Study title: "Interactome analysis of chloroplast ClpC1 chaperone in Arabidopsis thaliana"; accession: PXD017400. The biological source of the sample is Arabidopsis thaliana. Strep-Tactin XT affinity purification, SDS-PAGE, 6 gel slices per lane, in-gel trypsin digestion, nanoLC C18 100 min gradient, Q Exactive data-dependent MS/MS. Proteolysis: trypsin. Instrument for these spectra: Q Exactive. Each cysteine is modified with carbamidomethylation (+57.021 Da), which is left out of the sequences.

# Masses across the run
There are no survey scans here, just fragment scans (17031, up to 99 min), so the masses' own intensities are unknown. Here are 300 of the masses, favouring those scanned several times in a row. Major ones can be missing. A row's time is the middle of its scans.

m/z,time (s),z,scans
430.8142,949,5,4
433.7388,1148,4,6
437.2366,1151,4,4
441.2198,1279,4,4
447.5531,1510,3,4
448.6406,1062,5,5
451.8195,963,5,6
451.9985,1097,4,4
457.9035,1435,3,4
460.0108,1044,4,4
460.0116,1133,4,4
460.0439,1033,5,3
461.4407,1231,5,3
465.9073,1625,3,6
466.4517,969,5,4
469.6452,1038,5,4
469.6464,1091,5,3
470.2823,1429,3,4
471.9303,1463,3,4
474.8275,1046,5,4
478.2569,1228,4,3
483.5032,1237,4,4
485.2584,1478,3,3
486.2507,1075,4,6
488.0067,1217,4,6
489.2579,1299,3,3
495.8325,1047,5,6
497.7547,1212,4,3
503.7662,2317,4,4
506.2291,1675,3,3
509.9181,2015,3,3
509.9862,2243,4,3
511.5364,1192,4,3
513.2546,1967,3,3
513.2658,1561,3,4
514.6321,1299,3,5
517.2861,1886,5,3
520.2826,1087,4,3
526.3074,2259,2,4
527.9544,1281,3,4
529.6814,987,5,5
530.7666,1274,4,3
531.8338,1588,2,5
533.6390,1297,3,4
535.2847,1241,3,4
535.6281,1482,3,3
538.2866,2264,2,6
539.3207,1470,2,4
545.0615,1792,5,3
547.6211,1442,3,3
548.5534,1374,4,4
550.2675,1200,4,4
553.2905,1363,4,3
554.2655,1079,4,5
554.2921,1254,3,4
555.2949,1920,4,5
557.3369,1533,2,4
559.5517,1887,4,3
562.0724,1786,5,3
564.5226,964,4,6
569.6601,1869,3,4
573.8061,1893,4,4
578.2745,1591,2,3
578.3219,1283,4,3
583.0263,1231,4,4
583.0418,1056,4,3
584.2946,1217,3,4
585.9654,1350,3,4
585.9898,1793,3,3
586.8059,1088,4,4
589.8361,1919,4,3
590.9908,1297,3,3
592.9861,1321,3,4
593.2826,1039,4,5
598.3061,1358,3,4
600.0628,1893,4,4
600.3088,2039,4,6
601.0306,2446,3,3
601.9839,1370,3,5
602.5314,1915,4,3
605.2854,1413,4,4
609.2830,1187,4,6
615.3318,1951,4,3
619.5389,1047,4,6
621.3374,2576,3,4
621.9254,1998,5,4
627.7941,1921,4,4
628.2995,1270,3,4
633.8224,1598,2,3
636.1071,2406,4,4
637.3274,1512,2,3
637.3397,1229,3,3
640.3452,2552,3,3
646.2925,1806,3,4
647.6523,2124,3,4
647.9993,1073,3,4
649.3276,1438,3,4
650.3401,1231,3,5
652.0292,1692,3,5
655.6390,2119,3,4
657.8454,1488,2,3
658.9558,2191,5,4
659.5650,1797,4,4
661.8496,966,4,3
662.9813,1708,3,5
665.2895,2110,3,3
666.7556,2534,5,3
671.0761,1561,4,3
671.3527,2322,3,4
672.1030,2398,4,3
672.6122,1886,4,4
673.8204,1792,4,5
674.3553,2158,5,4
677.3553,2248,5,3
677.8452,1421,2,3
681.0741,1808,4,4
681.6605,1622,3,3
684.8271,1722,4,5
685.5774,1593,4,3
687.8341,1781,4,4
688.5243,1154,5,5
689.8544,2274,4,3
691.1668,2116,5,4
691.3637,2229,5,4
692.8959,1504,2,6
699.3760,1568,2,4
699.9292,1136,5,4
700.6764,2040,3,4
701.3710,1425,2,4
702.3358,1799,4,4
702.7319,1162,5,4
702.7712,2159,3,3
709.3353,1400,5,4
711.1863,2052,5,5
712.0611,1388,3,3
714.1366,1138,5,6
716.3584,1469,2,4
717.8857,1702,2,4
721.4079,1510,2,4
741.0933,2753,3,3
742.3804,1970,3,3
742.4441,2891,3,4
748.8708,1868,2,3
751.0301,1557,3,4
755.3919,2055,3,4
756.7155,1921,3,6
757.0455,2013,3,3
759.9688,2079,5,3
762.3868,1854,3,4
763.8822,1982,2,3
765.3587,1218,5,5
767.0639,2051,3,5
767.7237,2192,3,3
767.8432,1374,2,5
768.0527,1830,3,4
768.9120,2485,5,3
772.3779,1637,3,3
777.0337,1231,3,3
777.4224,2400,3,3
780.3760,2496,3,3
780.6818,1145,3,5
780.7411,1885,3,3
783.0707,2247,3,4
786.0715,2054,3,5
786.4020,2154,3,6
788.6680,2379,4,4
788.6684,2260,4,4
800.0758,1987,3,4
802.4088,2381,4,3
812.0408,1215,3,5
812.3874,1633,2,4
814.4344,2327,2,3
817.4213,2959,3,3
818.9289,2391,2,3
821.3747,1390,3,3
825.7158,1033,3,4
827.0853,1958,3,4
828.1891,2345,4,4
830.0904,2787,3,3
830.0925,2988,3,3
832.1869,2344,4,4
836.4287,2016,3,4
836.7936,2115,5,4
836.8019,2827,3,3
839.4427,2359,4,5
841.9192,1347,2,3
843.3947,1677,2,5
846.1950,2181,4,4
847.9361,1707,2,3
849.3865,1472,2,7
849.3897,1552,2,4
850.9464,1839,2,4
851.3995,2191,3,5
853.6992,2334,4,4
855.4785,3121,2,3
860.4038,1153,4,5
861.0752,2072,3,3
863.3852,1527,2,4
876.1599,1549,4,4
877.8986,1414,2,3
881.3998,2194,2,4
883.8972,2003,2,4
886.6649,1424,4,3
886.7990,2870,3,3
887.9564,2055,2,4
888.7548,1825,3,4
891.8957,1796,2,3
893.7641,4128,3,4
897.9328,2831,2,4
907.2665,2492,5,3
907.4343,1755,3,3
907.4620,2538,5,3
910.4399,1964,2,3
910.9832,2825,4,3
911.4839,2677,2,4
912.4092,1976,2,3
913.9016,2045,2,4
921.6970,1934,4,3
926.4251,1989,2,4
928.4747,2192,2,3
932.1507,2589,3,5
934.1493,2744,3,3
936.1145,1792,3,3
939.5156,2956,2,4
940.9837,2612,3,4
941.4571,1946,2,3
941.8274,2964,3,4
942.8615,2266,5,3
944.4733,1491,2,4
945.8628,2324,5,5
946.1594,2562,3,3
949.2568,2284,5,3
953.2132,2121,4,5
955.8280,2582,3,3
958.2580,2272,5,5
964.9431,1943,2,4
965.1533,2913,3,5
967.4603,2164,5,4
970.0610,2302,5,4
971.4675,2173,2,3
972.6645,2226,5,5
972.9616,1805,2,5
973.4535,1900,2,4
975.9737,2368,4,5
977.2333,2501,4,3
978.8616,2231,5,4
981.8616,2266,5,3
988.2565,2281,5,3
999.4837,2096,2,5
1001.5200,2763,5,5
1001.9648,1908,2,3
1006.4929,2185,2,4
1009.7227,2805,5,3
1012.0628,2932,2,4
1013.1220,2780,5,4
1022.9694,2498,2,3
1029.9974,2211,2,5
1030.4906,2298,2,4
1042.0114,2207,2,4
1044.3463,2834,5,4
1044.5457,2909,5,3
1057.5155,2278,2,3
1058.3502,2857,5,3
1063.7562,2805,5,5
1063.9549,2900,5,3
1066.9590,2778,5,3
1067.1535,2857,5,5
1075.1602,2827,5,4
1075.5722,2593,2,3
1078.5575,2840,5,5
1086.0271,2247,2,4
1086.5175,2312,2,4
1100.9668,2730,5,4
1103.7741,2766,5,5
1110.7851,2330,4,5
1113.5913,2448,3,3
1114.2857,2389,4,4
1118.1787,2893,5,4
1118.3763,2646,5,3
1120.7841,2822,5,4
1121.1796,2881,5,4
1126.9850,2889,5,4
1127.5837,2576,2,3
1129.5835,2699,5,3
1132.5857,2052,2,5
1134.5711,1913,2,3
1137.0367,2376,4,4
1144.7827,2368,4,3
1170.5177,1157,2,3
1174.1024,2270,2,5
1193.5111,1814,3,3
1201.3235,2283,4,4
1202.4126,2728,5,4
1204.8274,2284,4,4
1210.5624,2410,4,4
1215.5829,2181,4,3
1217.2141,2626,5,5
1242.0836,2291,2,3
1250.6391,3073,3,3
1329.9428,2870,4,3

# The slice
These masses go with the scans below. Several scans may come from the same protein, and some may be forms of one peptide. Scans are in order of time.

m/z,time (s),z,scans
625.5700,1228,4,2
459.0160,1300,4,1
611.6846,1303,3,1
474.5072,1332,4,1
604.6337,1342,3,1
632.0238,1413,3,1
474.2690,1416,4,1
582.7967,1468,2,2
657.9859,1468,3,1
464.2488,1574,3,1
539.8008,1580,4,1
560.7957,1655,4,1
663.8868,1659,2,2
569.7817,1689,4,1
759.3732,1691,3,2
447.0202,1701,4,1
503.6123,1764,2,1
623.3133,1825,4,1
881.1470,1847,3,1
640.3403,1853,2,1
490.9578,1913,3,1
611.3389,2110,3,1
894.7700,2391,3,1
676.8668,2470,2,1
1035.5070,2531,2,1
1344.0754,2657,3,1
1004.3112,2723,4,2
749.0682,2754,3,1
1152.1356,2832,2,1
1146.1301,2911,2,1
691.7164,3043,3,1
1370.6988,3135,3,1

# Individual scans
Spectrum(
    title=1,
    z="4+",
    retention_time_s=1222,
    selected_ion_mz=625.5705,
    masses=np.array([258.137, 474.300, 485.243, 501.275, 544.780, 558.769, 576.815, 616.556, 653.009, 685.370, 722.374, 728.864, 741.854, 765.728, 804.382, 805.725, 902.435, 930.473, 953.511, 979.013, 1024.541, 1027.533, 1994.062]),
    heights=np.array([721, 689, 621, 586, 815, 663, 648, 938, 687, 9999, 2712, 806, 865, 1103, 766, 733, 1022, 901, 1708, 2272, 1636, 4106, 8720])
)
Peptide matches:
  STEQPPHVEGDAVKADAGHVVVEK (90%)
Interpreted peaks: 474.300 (y4); 576.815 (y11^2); 653.009 (y19^3); 685.370 (y20^3); 930.473 (y18^2); 953.511 (y9); 979.013 (y19^2); 1024.541 (y10); 1027.533 (y20^2)

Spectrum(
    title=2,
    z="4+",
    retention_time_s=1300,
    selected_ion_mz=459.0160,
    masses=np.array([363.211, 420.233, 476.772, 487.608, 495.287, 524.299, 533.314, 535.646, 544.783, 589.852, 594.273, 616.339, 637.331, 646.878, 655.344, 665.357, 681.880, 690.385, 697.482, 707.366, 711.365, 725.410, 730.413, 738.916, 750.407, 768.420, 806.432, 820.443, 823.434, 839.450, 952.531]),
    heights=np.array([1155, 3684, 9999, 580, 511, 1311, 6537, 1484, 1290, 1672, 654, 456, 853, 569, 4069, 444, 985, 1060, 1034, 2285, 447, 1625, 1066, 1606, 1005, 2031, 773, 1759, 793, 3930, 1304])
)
Peptide matches:
  DLKPSNLLINHRGEVK (99%)
Interpreted peaks: 363.211 (y6^2); 420.233 (y7^2); 476.772 (y8^2); 524.299 (y9-H2O^2); 533.314 (y9^2); 535.646 (y14^3); 589.852 (y10^2); 637.331 (b6-H2O); 646.878 (y11^2); 655.344 (b6); 681.880 (y12-NH3^2); 690.385 (y12^2); 725.410 (y6); 730.413 (y13-NH3^2); 738.916 (y13^2); 750.407 (b7-H2O); 768.420 (b7); 839.450 (y7); 952.531 (y8)

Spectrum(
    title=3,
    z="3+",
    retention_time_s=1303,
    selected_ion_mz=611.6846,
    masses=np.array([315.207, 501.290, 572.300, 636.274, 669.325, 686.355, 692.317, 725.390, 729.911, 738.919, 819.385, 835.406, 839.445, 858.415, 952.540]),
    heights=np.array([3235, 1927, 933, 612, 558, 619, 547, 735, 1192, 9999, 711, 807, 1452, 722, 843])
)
The same neutral mass as scan 2, at another charge and at about the same time. Shared peaks include scan 2's y7, y8 and y13^2.
Peptide matches:
  DLKPSNLLINHRGEVK (90%)
Interpreted peaks: 729.911 (b13^2); 738.919 (y13^2); 839.445 (y7); 952.540 (y8)

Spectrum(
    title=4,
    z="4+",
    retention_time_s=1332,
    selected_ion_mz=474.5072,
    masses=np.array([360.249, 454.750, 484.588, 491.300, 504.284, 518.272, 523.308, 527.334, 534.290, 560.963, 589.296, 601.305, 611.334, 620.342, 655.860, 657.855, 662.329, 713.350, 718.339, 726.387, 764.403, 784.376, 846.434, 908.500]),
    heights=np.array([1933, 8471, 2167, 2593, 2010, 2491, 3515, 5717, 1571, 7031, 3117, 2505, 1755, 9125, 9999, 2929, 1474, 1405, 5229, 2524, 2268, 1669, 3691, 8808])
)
Peptide matches:
  TLGATHIVNAAKEDAVER (90%)
Interpreted peaks: 484.588 (y13^3); 518.272 (y14^3); 560.963 (y16^3); 589.296 (y5); 601.305 (y11^2); 657.855 (y12^2); 718.339 (y6); 726.387 (y13^2); 846.434 (y7)

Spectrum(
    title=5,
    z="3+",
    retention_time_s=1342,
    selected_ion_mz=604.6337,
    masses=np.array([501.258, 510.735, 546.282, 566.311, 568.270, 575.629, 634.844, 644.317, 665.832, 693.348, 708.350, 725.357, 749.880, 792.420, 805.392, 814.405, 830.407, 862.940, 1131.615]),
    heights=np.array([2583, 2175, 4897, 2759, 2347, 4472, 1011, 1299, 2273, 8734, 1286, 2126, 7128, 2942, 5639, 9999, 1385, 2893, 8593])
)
Peptide matches:
  SPETEHPNKVFGWGAR (99%)
Interpreted peaks: 510.735 (b9^2); 546.282 (y5); 566.311 (y10^2); 575.629 (y15^3); 634.844 (y11^2); 693.348 (y6); 749.880 (y13^2); 792.420 (y7); 805.392 (y14-H2O^2); 814.405 (y14^2); 862.940 (y15^2); 1131.615 (y10)

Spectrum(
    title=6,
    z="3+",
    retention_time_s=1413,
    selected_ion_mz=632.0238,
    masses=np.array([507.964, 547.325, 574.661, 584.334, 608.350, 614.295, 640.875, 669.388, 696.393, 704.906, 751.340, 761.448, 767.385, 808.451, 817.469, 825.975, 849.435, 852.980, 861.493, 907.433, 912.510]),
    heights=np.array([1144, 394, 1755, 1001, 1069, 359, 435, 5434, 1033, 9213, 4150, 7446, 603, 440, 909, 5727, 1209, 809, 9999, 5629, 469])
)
Peptide matches:
  ATAELAGLKELTVEHRR (99%)
Interpreted peaks: 574.661 (y15^3); 584.334 (y9^2); 640.875 (y10^2); 669.388 (y11^2); 696.393 (y5); 704.906 (y12^2); 761.448 (y13^2); 825.975 (y14^2); 852.980 (y15-NH3^2); 861.493 (y15^2)

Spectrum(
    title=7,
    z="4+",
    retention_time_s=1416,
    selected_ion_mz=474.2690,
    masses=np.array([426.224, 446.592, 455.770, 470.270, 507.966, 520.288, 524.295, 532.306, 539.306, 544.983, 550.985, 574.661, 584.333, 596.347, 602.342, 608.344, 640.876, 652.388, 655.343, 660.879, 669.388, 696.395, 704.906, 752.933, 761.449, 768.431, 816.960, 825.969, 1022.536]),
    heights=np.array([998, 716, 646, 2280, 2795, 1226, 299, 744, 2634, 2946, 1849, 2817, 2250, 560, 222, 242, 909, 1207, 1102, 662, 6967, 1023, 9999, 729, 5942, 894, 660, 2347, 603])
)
Same neutral mass as scan 6, at another charge and at about the same time. Shared peaks include scan 6's y5, y9^2, y10^2, y11^2, y12^2, y13^2, y14^2 and y15^3.
Peptide matches:
  ATAELAGLKELTVEHRR (99%)
Interpreted peaks: 446.592 (y11^3); 455.770 (y7^2); 470.270 (y12^3); 507.966 (y13^3); 520.288 (y8^2); 550.985 (y14^3); 574.661 (y15^3); 584.333 (y9^2); 608.344 (y16^3); 640.876 (y10^2); 660.879 (y11-NH3^2); 669.388 (y11^2); 696.395 (y5); 704.906 (y12^2); 752.933 (y13-NH3^2); 761.449 (y13^2); 816.960 (y14-H2O^2); 825.969 (y14^2); 1022.536 (y8-NH3)

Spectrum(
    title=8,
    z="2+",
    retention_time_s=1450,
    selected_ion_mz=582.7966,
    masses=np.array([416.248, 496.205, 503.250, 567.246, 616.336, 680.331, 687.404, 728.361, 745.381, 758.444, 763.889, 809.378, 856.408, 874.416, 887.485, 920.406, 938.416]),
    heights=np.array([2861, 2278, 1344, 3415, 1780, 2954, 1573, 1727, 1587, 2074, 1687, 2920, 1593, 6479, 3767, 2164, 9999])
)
Peptide matches:
  LIEELADM[Oxidation]SK (99%)
Interpreted peaks: 496.205 (y4); 503.250 (y5-CH4SO); 567.246 (y5); 616.336 (y6-CH4SO); 680.331 (y6); 809.378 (y7); 874.416 (y8-CH4SO); 920.406 (y8-H2O); 938.416 (y8)

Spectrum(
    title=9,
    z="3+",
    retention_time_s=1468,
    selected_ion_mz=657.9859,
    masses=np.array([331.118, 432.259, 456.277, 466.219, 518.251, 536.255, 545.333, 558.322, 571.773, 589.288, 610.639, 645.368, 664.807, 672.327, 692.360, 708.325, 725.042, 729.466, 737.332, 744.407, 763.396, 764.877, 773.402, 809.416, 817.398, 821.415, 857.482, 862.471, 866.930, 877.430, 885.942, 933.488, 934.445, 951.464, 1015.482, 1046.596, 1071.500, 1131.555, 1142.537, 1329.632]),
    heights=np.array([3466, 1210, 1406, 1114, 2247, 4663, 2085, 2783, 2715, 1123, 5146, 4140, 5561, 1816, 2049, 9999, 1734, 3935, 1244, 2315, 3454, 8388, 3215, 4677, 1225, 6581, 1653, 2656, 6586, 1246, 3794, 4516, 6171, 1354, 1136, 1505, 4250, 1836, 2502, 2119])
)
Peptide matches:
  NSEILSWAHCESTKPGR (99%)
Interpreted peaks: 536.255 (y9^2); 571.773 (y10^2); 645.368 (y6); 664.807 (y11^2); 708.325 (y12^2); 764.877 (y13^2); 821.415 (y14^2); 877.430 (y15-NH3^2); 885.942 (y15^2); 934.445 (y8); 1071.500 (y9); 1142.537 (y10)

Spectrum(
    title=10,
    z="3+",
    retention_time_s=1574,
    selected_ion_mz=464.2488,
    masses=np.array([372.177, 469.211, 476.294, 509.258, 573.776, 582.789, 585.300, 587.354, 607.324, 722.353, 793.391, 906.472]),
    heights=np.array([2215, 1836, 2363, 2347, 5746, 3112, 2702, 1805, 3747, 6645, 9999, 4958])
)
Against scan 8, the neutral mass is about 226.15 Da heavier. Shifted by that mass: scan 8's y4 to 722.353 (y6 here), y5 to 793.391 (y7 here), y6 to 906.472 (y8 here).
Peptide matches:
  LIEELADMSKNK (90%)
Interpreted peaks: 372.177 (int IEE); 509.258 (y9-H2O^2); 573.776 (y10-H2O^2); 582.789 (y10^2); 607.324 (y5); 722.353 (y6); 793.391 (y7); 906.472 (y8)

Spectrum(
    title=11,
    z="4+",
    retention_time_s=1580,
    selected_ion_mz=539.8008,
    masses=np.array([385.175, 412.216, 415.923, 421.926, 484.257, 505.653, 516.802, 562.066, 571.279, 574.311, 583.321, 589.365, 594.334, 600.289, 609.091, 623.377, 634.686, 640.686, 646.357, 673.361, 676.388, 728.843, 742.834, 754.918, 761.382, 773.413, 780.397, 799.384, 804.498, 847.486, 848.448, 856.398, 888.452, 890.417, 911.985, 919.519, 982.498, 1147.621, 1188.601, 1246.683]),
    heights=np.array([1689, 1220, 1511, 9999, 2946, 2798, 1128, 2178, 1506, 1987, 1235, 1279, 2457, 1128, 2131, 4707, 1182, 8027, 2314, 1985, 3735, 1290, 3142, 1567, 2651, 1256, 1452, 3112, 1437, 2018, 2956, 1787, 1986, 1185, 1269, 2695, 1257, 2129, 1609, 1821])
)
Peptide matches:
  VHPEGKYVVDIDKSIDITK (90%)
Interpreted peaks: 516.802 (y9^2); 574.311 (y10^2); 589.365 (y5); 640.686 (y17^3); 676.388 (y6); 754.918 (y13^2); 804.498 (y7); 847.486 (y15^2); 911.985 (y16^2); 919.519 (y8); 1147.621 (y10); 1246.683 (y11)

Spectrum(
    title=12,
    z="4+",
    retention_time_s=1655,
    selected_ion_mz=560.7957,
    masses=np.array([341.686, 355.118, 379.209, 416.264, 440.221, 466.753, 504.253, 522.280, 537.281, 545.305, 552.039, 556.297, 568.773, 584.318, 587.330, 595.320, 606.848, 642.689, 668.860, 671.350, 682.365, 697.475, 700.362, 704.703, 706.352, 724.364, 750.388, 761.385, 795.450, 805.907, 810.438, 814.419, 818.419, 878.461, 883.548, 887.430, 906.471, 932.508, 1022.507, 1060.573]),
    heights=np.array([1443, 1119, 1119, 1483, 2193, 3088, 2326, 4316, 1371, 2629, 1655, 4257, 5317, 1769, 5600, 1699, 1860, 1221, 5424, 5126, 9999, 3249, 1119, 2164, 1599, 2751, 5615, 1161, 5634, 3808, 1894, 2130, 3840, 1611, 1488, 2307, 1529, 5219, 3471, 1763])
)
Peptide matches:
  QGEGLKQYYLQHIHELQR (99%)
Interpreted peaks: 341.686 (y5^2); 355.118 (b4-NH3); 379.209 (int LQH); 416.264 (y3); 440.221 (int YYL); 466.753 (y7^2); 522.280 (y8-NH3^2); 545.305 (y4); 556.297 (precursor-H2O^4); 587.330 (y9^2); 595.320 (b6-H2O); 642.689 (y15^3); 668.860 (y10^2); 682.365 (y5); 704.703 (y17^3); 724.364 (b7-NH3); 750.388 (y11^2); 795.450 (y6); 805.907 (y12-NH3^2); 814.419 (y12^2); 878.461 (y13^2); 887.430 (b8-NH3); 932.508 (y7); 1060.573 (y8)
Probable co-eluting peptide: VGFFSSGPPAR [z=2] - 584.318 (y6); 671.350 (y7); 818.419 (y8); 1022.507 (y10)

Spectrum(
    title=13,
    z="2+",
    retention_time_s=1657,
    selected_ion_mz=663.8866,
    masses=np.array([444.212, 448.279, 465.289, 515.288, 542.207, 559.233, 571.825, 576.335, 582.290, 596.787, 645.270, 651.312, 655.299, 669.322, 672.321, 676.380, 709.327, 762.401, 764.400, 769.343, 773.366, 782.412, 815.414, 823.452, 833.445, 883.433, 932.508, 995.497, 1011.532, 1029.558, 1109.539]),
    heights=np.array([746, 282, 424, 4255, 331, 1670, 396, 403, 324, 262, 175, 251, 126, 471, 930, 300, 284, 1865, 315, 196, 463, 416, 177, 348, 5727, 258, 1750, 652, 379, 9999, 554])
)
Peptide matches:
  LAIPVAGEQSITK (99%)
Interpreted peaks: 448.279 (y4); 515.288 (y10^2); 571.825 (y11^2); 576.335 (y5); 582.290 (int PVAGEQ); 762.401 (y7); 833.445 (y8); 932.508 (y9); 1029.558 (y10)

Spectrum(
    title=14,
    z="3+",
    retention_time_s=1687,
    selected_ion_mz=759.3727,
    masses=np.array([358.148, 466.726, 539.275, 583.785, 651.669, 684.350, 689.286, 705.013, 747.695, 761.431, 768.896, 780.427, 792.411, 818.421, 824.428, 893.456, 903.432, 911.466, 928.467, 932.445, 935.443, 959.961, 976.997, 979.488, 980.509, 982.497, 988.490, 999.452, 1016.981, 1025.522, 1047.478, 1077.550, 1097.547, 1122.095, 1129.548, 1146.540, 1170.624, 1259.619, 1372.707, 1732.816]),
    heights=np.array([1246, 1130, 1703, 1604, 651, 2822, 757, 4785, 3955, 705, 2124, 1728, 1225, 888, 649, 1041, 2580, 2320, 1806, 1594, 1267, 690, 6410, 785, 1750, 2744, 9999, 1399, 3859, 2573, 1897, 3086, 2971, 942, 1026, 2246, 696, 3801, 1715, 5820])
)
Peptide matches:
  YHGLGNDFILVDNRDSSEPK (90%)
Interpreted peaks: 358.148 (b3); 466.726 (y8^2); 705.013 (y19^3); 903.432 (y16^2); 932.445 (y8); 959.961 (y17^2); 979.488 (y18-H2O^2); 988.490 (y18^2); 999.452 (b9-H2O); 1016.981 (b18^2); 1047.478 (y9); 1146.540 (y10); 1259.619 (y11); 1372.707 (y12)

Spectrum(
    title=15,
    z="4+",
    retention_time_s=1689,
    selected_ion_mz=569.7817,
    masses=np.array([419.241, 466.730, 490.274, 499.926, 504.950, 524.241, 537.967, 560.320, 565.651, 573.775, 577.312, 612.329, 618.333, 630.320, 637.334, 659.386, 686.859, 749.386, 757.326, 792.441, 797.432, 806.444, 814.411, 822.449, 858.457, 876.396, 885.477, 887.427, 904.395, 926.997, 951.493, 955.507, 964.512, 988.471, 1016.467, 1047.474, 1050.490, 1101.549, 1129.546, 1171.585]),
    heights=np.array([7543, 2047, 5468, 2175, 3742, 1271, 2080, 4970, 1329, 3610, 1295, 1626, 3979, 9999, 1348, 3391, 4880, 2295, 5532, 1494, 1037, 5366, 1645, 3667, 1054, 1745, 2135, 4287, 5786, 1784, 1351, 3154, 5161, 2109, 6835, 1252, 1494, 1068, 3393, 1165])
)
Peptide matches:
  YHGLGNDFILVDNRDSSEPK (90%)
Interpreted peaks: 466.730 (y8^2); 524.241 (y9^2); 573.775 (y10^2); 630.320 (y11^2); 686.859 (y12^2); 757.326 (b7); 904.395 (b8); 1047.474 (y9)

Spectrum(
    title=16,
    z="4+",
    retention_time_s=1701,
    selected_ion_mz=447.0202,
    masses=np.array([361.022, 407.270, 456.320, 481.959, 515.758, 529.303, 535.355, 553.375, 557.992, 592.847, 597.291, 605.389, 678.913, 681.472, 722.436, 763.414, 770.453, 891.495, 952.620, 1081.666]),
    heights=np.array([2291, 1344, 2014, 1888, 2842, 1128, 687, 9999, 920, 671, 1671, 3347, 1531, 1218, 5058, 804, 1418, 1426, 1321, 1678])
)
Peptide matches:
  IEVSFKEGTLKPPVIK (99%)
Interpreted peaks: 407.270 (int PPVI); 456.320 (y4); 481.959 (y13^3); 553.375 (y5); 557.992 (y15^3); 605.389 (y11^2); 678.913 (y12^2); 681.472 (y6); 722.436 (y13^2); 952.620 (y9); 1081.666 (y10)

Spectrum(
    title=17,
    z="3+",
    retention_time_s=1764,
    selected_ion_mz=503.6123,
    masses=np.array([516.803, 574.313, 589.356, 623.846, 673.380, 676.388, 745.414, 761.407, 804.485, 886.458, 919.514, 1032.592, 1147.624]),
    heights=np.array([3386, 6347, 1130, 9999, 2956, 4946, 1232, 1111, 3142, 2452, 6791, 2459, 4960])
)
Relative to scan 11, the neutral mass is about 647.36 Da lighter. The peaks in common include that scan's y5, y6, y7, y8, y9^2, y10 and y10^2.
Peptide matches:
  YVVDIDKSIDITK (99%)
Interpreted peaks: 516.803 (y9^2); 574.313 (y10^2); 589.356 (y5); 623.846 (y11^2); 673.380 (y12^2); 676.388 (y6); 804.485 (y7); 919.514 (y8); 1032.592 (y9); 1147.624 (y10)

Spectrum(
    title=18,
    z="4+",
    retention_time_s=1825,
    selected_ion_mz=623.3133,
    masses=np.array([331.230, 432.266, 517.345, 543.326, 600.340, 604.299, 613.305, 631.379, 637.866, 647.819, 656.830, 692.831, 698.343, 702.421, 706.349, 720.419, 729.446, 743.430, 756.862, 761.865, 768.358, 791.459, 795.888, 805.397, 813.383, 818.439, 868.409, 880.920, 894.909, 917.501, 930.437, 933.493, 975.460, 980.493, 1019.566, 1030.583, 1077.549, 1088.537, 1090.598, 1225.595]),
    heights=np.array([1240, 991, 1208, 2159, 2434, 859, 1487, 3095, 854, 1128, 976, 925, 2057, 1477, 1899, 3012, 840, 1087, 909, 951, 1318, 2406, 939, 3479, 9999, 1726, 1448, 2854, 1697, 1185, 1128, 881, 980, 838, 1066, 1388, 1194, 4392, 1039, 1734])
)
Peptide matches:
  STDSERWILHSTPDYANSVIAK (99%)
Interpreted peaks: 331.230 (y3); 517.345 (y5); 604.299 (b10-H2O^2); 613.305 (b10^2); 631.379 (y6); 647.819 (b11-H2O^2); 656.830 (b11^2); 698.343 (b12-H2O^2); 702.421 (y7); 813.383 (b14^2); 894.909 (b15^2); 930.437 (b16^2); 975.460 (b8); 980.493 (y9); 1077.549 (y10); 1088.537 (b9); 1225.595 (b10)

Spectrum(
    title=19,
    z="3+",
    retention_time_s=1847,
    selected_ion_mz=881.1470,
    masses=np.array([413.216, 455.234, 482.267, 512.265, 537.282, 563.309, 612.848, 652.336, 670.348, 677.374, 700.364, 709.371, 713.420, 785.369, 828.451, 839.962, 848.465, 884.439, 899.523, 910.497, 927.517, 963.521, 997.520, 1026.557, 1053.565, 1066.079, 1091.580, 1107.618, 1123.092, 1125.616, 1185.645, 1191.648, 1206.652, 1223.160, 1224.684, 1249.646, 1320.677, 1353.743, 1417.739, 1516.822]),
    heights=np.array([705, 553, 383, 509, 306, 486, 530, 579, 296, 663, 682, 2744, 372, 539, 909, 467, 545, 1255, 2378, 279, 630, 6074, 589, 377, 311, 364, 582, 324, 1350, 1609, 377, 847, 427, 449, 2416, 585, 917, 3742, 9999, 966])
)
Peptide matches:
  VPTVDGTVDLKVPAGTQPSTTLVM[Oxidation]AK (90%)
Interpreted peaks: 482.267 (y9^2); 512.265 (b5); 537.282 (y10-H2O^2); 563.309 (b11^2); 612.848 (b12^2); 652.336 (b7-H2O); 670.348 (b7); 677.374 (y14-CH4SO^2); 700.364 (y14-H2O^2); 709.371 (y14^2); 839.962 (b17^2); 848.465 (y8-H2O); 884.439 (b9); 899.523 (y9-CH4SO); 963.521 (y9); 997.520 (b10); 1091.580 (y10); 1107.618 (b11-H2O); 1123.092 (y22^2); 1125.616 (b11); 1185.645 (y12-CH4SO); 1223.160 (y24^2); 1224.684 (b12); 1249.646 (y12); 1320.677 (y13); 1353.743 (y14-CH4SO); 1417.739 (y14); 1516.822 (y15)

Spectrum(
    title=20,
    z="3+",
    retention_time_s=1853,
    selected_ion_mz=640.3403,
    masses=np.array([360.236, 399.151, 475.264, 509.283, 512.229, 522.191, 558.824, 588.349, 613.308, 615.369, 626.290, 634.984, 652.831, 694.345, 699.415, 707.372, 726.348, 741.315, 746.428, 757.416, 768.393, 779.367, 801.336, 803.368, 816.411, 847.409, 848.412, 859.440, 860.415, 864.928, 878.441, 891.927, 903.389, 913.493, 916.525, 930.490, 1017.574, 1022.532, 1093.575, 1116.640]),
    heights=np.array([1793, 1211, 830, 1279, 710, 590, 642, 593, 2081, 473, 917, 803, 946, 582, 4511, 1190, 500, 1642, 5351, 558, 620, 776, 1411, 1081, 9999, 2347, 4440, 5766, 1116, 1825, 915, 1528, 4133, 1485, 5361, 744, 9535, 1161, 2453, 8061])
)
Peptide matches:
  AGYDDPAIVTGIGTIDGKR (90%)
Interpreted peaks: 360.236 (y3); 399.151 (int DDPA); 475.264 (y4); 509.283 (y10^2); 522.191 (b5); 558.824 (y11^2); 588.349 (y5); 615.369 (y12^2); 699.415 (y14^2); 746.428 (y7); 803.368 (b8); 916.525 (y9); 1017.574 (y10); 1116.640 (y11)

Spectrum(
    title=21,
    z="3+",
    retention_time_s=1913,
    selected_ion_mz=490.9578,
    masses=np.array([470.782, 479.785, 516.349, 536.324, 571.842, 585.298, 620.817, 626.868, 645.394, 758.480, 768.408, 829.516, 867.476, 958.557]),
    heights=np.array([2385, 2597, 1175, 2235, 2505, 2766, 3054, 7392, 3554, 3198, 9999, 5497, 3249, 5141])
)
Peptide matches:
  SLQALEAIEKLQK (99%)
Interpreted peaks: 470.782 (y8-H2O^2); 479.785 (y8^2); 516.349 (y4); 536.324 (y9^2); 571.842 (y10^2); 626.868 (y11-H2O^2); 645.394 (y5); 758.480 (y6); 829.516 (y7); 958.557 (y8)

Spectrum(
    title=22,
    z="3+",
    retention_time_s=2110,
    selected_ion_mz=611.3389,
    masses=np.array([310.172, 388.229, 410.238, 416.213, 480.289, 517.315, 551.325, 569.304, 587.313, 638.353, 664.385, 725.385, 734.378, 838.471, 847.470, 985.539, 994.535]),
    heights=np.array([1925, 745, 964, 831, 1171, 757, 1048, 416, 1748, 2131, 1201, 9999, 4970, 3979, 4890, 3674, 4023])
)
Peptide matches:
  SSGVKQFLFISSAGIYK (99%)
Interpreted peaks: 310.172 (y2); 480.289 (y4); 517.315 (int KQFL); 551.325 (y5); 569.304 (b6-H2O); 587.313 (b6); 638.353 (y6); 725.385 (y7); 734.378 (b7); 838.471 (y8); 847.470 (b8); 985.539 (y9); 994.535 (b9)

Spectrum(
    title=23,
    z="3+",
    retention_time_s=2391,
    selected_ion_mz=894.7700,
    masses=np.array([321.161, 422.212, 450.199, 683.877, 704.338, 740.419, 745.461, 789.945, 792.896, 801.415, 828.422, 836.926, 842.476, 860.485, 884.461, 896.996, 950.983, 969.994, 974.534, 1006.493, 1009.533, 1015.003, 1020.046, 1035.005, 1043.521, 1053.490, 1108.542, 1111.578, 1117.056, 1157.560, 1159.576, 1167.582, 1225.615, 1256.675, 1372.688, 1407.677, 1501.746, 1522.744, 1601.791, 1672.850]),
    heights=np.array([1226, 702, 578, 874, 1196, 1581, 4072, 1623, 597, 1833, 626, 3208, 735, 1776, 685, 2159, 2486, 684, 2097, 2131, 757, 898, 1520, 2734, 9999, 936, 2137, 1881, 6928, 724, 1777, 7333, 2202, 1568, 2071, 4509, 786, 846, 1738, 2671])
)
Peptide matches:
  GAGYTFGQDIATQFNHNN[Deamidated]GLSLISR (98%)
Interpreted peaks: 450.199 (b5); 745.461 (y7); 792.896 (y14-NH3^2); 801.415 (y14^2); 828.422 (y15-NH3^2); 836.926 (y15^2); 842.476 (y8-H2O); 860.485 (y8); 884.461 (y16-H2O^2); 950.983 (y17^2); 974.534 (y9); 1006.493 (y18-NH3^2); 1015.003 (y18^2); 1035.005 (y19-NH3^2); 1043.521 (y19^2); 1108.542 (y20-NH3^2); 1111.578 (y10); 1117.056 (y20^2); 1167.582 (y21^2); 1225.615 (y11); 1372.688 (y12); 1601.791 (y14); 1672.850 (y15)

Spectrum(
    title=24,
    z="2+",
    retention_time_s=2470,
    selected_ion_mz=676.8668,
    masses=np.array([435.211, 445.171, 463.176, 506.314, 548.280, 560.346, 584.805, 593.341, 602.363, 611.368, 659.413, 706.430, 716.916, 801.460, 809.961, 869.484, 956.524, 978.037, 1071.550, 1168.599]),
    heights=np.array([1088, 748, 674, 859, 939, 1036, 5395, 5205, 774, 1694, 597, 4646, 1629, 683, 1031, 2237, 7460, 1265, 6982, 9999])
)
Peptide matches:
  AIPDSYLSAIFR (99%)
Interpreted peaks: 506.314 (y4); 584.805 (y10^2); 593.341 (y5); 706.430 (y6); 869.484 (y7); 956.524 (y8); 1071.550 (y9); 1168.599 (y10)

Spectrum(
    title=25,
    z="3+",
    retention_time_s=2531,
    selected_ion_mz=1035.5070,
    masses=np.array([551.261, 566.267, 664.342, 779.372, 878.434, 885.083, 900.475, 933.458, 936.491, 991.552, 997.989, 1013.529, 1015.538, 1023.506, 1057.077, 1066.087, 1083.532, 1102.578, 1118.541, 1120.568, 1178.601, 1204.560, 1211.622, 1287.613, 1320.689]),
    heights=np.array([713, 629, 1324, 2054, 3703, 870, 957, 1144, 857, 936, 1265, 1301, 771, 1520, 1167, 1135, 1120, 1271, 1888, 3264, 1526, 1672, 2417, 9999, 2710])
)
Peptide matches: none found

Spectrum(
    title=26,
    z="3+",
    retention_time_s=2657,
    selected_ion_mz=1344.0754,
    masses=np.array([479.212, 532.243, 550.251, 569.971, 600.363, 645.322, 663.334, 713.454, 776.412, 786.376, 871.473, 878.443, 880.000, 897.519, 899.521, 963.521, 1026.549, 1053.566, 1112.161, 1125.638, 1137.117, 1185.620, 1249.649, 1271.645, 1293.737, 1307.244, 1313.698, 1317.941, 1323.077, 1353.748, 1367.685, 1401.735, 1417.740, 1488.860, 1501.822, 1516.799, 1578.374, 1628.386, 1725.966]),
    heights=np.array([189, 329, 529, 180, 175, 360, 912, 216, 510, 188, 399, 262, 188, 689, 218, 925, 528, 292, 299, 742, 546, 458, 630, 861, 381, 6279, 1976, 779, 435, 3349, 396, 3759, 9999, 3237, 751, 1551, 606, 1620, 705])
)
Against scan 19, this peptide measures about 1388.79 Da heavier. Shared peaks include that scan's y9, y12, y14 and y15. Moved by the same mass, divided by the ion's charge: that scan's b12^2 to 1307.244 (b25^2 here).
Peptide matches:
  ISYIDAILGTTLKVPTVDGTVDLKVPAGTQPSTTLVM[Oxidation]AK (60%)
Interpreted peaks: 479.212 (int SYID); 645.322 (b6-H2O); 663.334 (b6); 776.412 (b7); 899.521 (y9-CH4SO); 963.521 (y9); 1137.117 (b22^2); 1249.649 (y12); 1307.244 (b25^2); 1417.740 (y14); 1488.860 (b14); 1516.799 (y15)

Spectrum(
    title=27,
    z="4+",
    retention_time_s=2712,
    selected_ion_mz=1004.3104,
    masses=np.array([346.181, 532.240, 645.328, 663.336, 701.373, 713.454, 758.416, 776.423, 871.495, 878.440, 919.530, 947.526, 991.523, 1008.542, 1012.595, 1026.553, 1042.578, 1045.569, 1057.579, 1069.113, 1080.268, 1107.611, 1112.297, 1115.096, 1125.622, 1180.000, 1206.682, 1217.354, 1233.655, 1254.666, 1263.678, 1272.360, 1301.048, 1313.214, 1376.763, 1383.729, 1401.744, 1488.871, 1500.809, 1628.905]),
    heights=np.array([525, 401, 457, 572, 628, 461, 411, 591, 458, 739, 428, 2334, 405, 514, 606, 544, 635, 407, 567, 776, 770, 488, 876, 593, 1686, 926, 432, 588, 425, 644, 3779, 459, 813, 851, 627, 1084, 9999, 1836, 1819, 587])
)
Peptide matches:
  ISYIDAILGTTLKVPTVDGTVDLKVPAGTQPSTTLVMAK (90%)
Interpreted peaks: 346.181 (b3-H2O); 645.328 (b6-H2O); 663.336 (b6); 701.373 (y14^2); 758.416 (b7-H2O); 776.423 (b7); 871.495 (y17^2); 947.526 (y9); 1042.578 (y31^3); 1057.579 (y21^2); 1080.268 (y32^3); 1115.096 (y22^2); 1233.655 (y12); 1254.666 (y25-H2O^2); 1263.678 (y25^2); 1301.048 (y38^3); 1313.214 (y26^2); 1383.729 (y14-H2O); 1401.744 (y14); 1488.871 (b14); 1500.809 (y15); 1628.905 (y16)

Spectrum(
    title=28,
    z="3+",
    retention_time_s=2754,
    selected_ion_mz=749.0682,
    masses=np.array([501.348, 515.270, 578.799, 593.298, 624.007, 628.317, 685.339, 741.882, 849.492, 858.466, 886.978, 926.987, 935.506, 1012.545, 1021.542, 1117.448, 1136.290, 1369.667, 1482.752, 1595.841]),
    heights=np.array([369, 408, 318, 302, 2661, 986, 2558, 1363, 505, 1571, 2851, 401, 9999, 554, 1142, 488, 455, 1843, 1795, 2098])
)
Peptide matches:
  DLFPGFGRPFVYYANILQK (90%)
Interpreted peaks: 501.348 (y4); 515.270 (int PGFGR); 624.007 (y16^3); 849.492 (y7); 858.466 (y14^2); 886.978 (y15^2); 926.987 (y16-NH3^2); 935.506 (y16^2); 1012.545 (y8)

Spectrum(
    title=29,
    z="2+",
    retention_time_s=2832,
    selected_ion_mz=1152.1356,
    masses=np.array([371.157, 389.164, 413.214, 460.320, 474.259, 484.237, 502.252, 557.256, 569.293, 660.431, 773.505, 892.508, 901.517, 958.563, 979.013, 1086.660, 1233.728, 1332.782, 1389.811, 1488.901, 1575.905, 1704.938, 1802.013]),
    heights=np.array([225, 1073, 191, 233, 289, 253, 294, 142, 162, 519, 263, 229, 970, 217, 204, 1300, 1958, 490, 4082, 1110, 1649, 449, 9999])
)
Peptide matches:
  SSVDLPESVGVFGQQISLSLLK (99%)
Interpreted peaks: 371.157 (b4-H2O); 389.164 (b4); 460.320 (y4); 474.259 (a5); 484.237 (b5-H2O); 502.252 (b5); 569.293 (int PESVGV); 660.431 (y6); 773.505 (y7); 892.508 (y17-H2O^2); 901.517 (y17^2); 1086.660 (y10); 1233.728 (y11); 1332.782 (y12); 1389.811 (y13); 1488.901 (y14); 1575.905 (y15); 1704.938 (y16); 1802.013 (y17)

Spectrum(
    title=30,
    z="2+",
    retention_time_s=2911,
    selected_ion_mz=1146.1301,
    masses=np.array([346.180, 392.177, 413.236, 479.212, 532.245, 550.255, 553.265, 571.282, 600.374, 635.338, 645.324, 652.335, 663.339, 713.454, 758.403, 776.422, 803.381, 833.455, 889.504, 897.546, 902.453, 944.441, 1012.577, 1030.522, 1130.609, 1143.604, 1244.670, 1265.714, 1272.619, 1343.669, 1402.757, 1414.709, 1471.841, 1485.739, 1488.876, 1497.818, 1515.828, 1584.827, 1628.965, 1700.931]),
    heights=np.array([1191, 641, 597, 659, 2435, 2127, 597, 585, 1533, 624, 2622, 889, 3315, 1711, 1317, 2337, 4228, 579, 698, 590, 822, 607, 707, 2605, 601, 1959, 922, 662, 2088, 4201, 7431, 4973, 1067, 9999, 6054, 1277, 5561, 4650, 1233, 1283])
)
Compared with scan 27, the neutral mass is about 1722.97 Da lighter. Recurring here: that scan's b6, b7 and b14.
Peptide matches:
  ISYIDAILGTTLKVPTVDGTVD (90%)
Interpreted peaks: 346.180 (b3-H2O); 479.212 (int SYID); 635.338 (a6); 645.324 (b6-H2O); 663.339 (b6); 758.403 (y15^2); 776.422 (b7); 803.381 (y8); 889.504 (b8); 902.453 (y9); 1030.522 (y10); 1130.609 (b11-H2O); 1143.604 (y11); 1244.670 (y12); 1402.757 (y14); 1471.841 (b14-NH3); 1488.876 (b14); 1497.818 (y15-H2O); 1515.828 (y15)

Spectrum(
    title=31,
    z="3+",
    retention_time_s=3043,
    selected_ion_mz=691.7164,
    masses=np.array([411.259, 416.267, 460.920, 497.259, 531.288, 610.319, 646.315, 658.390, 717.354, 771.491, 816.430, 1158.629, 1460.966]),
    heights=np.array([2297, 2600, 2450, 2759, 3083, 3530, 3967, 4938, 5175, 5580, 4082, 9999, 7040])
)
Peptide matches:
  KPISLETLFEVVADDLQR (90%)
Interpreted peaks: 411.259 (int PISL); 416.267 (y3); 531.288 (y4); 646.315 (y5); 717.354 (y6); 816.430 (y7); 1158.629 (b10)

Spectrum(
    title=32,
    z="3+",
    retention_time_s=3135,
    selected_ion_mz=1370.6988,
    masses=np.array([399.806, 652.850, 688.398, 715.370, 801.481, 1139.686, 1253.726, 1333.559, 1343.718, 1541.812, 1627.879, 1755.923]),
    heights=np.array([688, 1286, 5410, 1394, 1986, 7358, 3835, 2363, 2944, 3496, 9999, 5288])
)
Peptide matches:
  MISSGLQSVDFYAINTDSQALLQSSAENPLQIGELLTR (60%)
Interpreted peaks: 688.398 (y6); 801.481 (y7); 1139.686 (y10); 1253.726 (y11); 1627.879 (y15); 1755.923 (y16)

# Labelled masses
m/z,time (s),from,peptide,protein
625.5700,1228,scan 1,STEQPPHVEGDAVKADAGHVVVEK,CSP41A
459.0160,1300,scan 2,DLKPSNLLINHRGEVK,MKK2 (or a close relative)
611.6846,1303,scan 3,DLKPSNLLINHRGEVK,MKK2 (or a close relative)
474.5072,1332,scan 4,TLGATHIVNAAKEDAVER,HER2
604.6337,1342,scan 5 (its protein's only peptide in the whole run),SPETEHPNKVFGWGAR,CAD9 (rests on one peptide)
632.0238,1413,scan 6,ATAELAGLKELTVEHRR,SPS2
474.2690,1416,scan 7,ATAELAGLKELTVEHRR,SPS2
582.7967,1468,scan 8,LIEELADM[Oxidation]SK,DJA6
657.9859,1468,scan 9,NSEILSWAHCESTKPGR,FAD/NAD(P)-binding oxidoreductase family protein (A0A5S9WQ23)
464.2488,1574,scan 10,LIEELADMSKNK,DJA6
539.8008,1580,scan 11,VHPEGKYVVDIDKSIDITK,RPT6A (or a close relative)
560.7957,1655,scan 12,QGEGLKQYYLQHIHELQR,RPT6A
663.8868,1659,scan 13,LAIPVAGEQSITK,MKK2
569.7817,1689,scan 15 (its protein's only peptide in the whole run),YHGLGNDFILVDNRDSSEPK,DAPF (rests on one peptide)
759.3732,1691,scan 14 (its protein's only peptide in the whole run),YHGLGNDFILVDNRDSSEPK,DAPF (rests on one peptide)
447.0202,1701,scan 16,IEVSFKEGTLKPPVIK,PAP3
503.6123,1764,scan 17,YVVDIDKSIDITK,RPT6A (or a close relative)
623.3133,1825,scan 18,STDSERWILHSTPDYANSVIAK,FAD/NAD(P)-binding oxidoreductase family protein (A0A5S9WQ23)
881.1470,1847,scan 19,VPTVDGTVDLKVPAGTQPSTTLVM[Oxidation]AK,DJA6
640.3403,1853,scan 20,AGYDDPAIVTGIGTIDGKR,CAC3
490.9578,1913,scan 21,SLQALEAIEKLQK,FTSZ1
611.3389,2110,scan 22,SSGVKQFLFISSAGIYK,CSP41A
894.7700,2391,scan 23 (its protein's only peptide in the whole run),GAGYTFGQDIATQFNHNN[Deamidated]GLSLISR,PP2A1 (rests on one peptide)
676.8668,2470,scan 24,AIPDSYLSAIFR,MKK2
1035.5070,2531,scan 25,not assigned,-
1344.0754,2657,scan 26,ISYIDAILGTTLKVPTVDGTVDLKVPAGTQPSTTLVM[Oxidation]AK (uncertain),"DJA6, if the peptide is right"
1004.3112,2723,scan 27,ISYIDAILGTTLKVPTVDGTVDLKVPAGTQPSTTLVMAK,DJA6
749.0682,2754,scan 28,DLFPGFGRPFVYYANILQK,PAB
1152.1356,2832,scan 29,SSVDLPESVGVFGQQISLSLLK,PAP3
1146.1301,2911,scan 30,ISYIDAILGTTLKVPTVDGTVD,DJA6
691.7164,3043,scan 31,KPISLETLFEVVADDLQR,SPS2
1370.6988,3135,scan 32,MISSGLQSVDFYAINTDSQALLQSSAENPLQIGELLTR (uncertain),"FTSZ1, if the peptide is right"

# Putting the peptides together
- Scans 1 and 22: 2 peptides of Chloroplast stem-loop binding protein of 41 kDa a, chloroplastic (CSP41A, Q9LYA9). These scans cover residues 181-221 of its 406 residues.
- Scans 2, 3, 13 and 24: 3 peptides of Mitogen-activated protein kinase kinase 2 (MKK2, Q9S7U9). These scans cover residues 12-24, 162-173 and 192-207 of its 363 residues. 1 of the peptides could also come from a close relative.
- Scans 6, 7 and 31: 2 peptides of Solanesyl diphosphate synthase 2, chloroplastic (SPS2, Q76FS5). These scans cover residues 91-108 and 150-166 of its 417 residues.
- Scans 8, 10, 19, 27 and 30: 5 peptides of Chaperone protein dnaJ A6, chloroplastic (DJA6, Q9SJZ7). These scans cover residues 352-390 and 424-435 of its 442 residues. Scan 26 may belong here too.
- Scans 9 and 18: 2 peptides of FAD/NAD(P)-binding oxidoreductase family protein (C24_LOCUS4625, A0A5S9WQ23). These scans cover residues 390-428 of its 524 residues.
- Scans 11, 12 and 17: 3 peptides of 26S proteasome regulatory subunit 8 homolog A (RPT6A, Q9C5U3). These scans cover residues 28-45 and 101-119 of its 419 residues. 2 of the peptides could also come from a close relative.
- Scans 16 and 29: 2 peptides of Probable plastid-lipid-associated protein 3, chloroplastic (PAP3, O82291). These scans cover residues 272-309 of its 376 residues.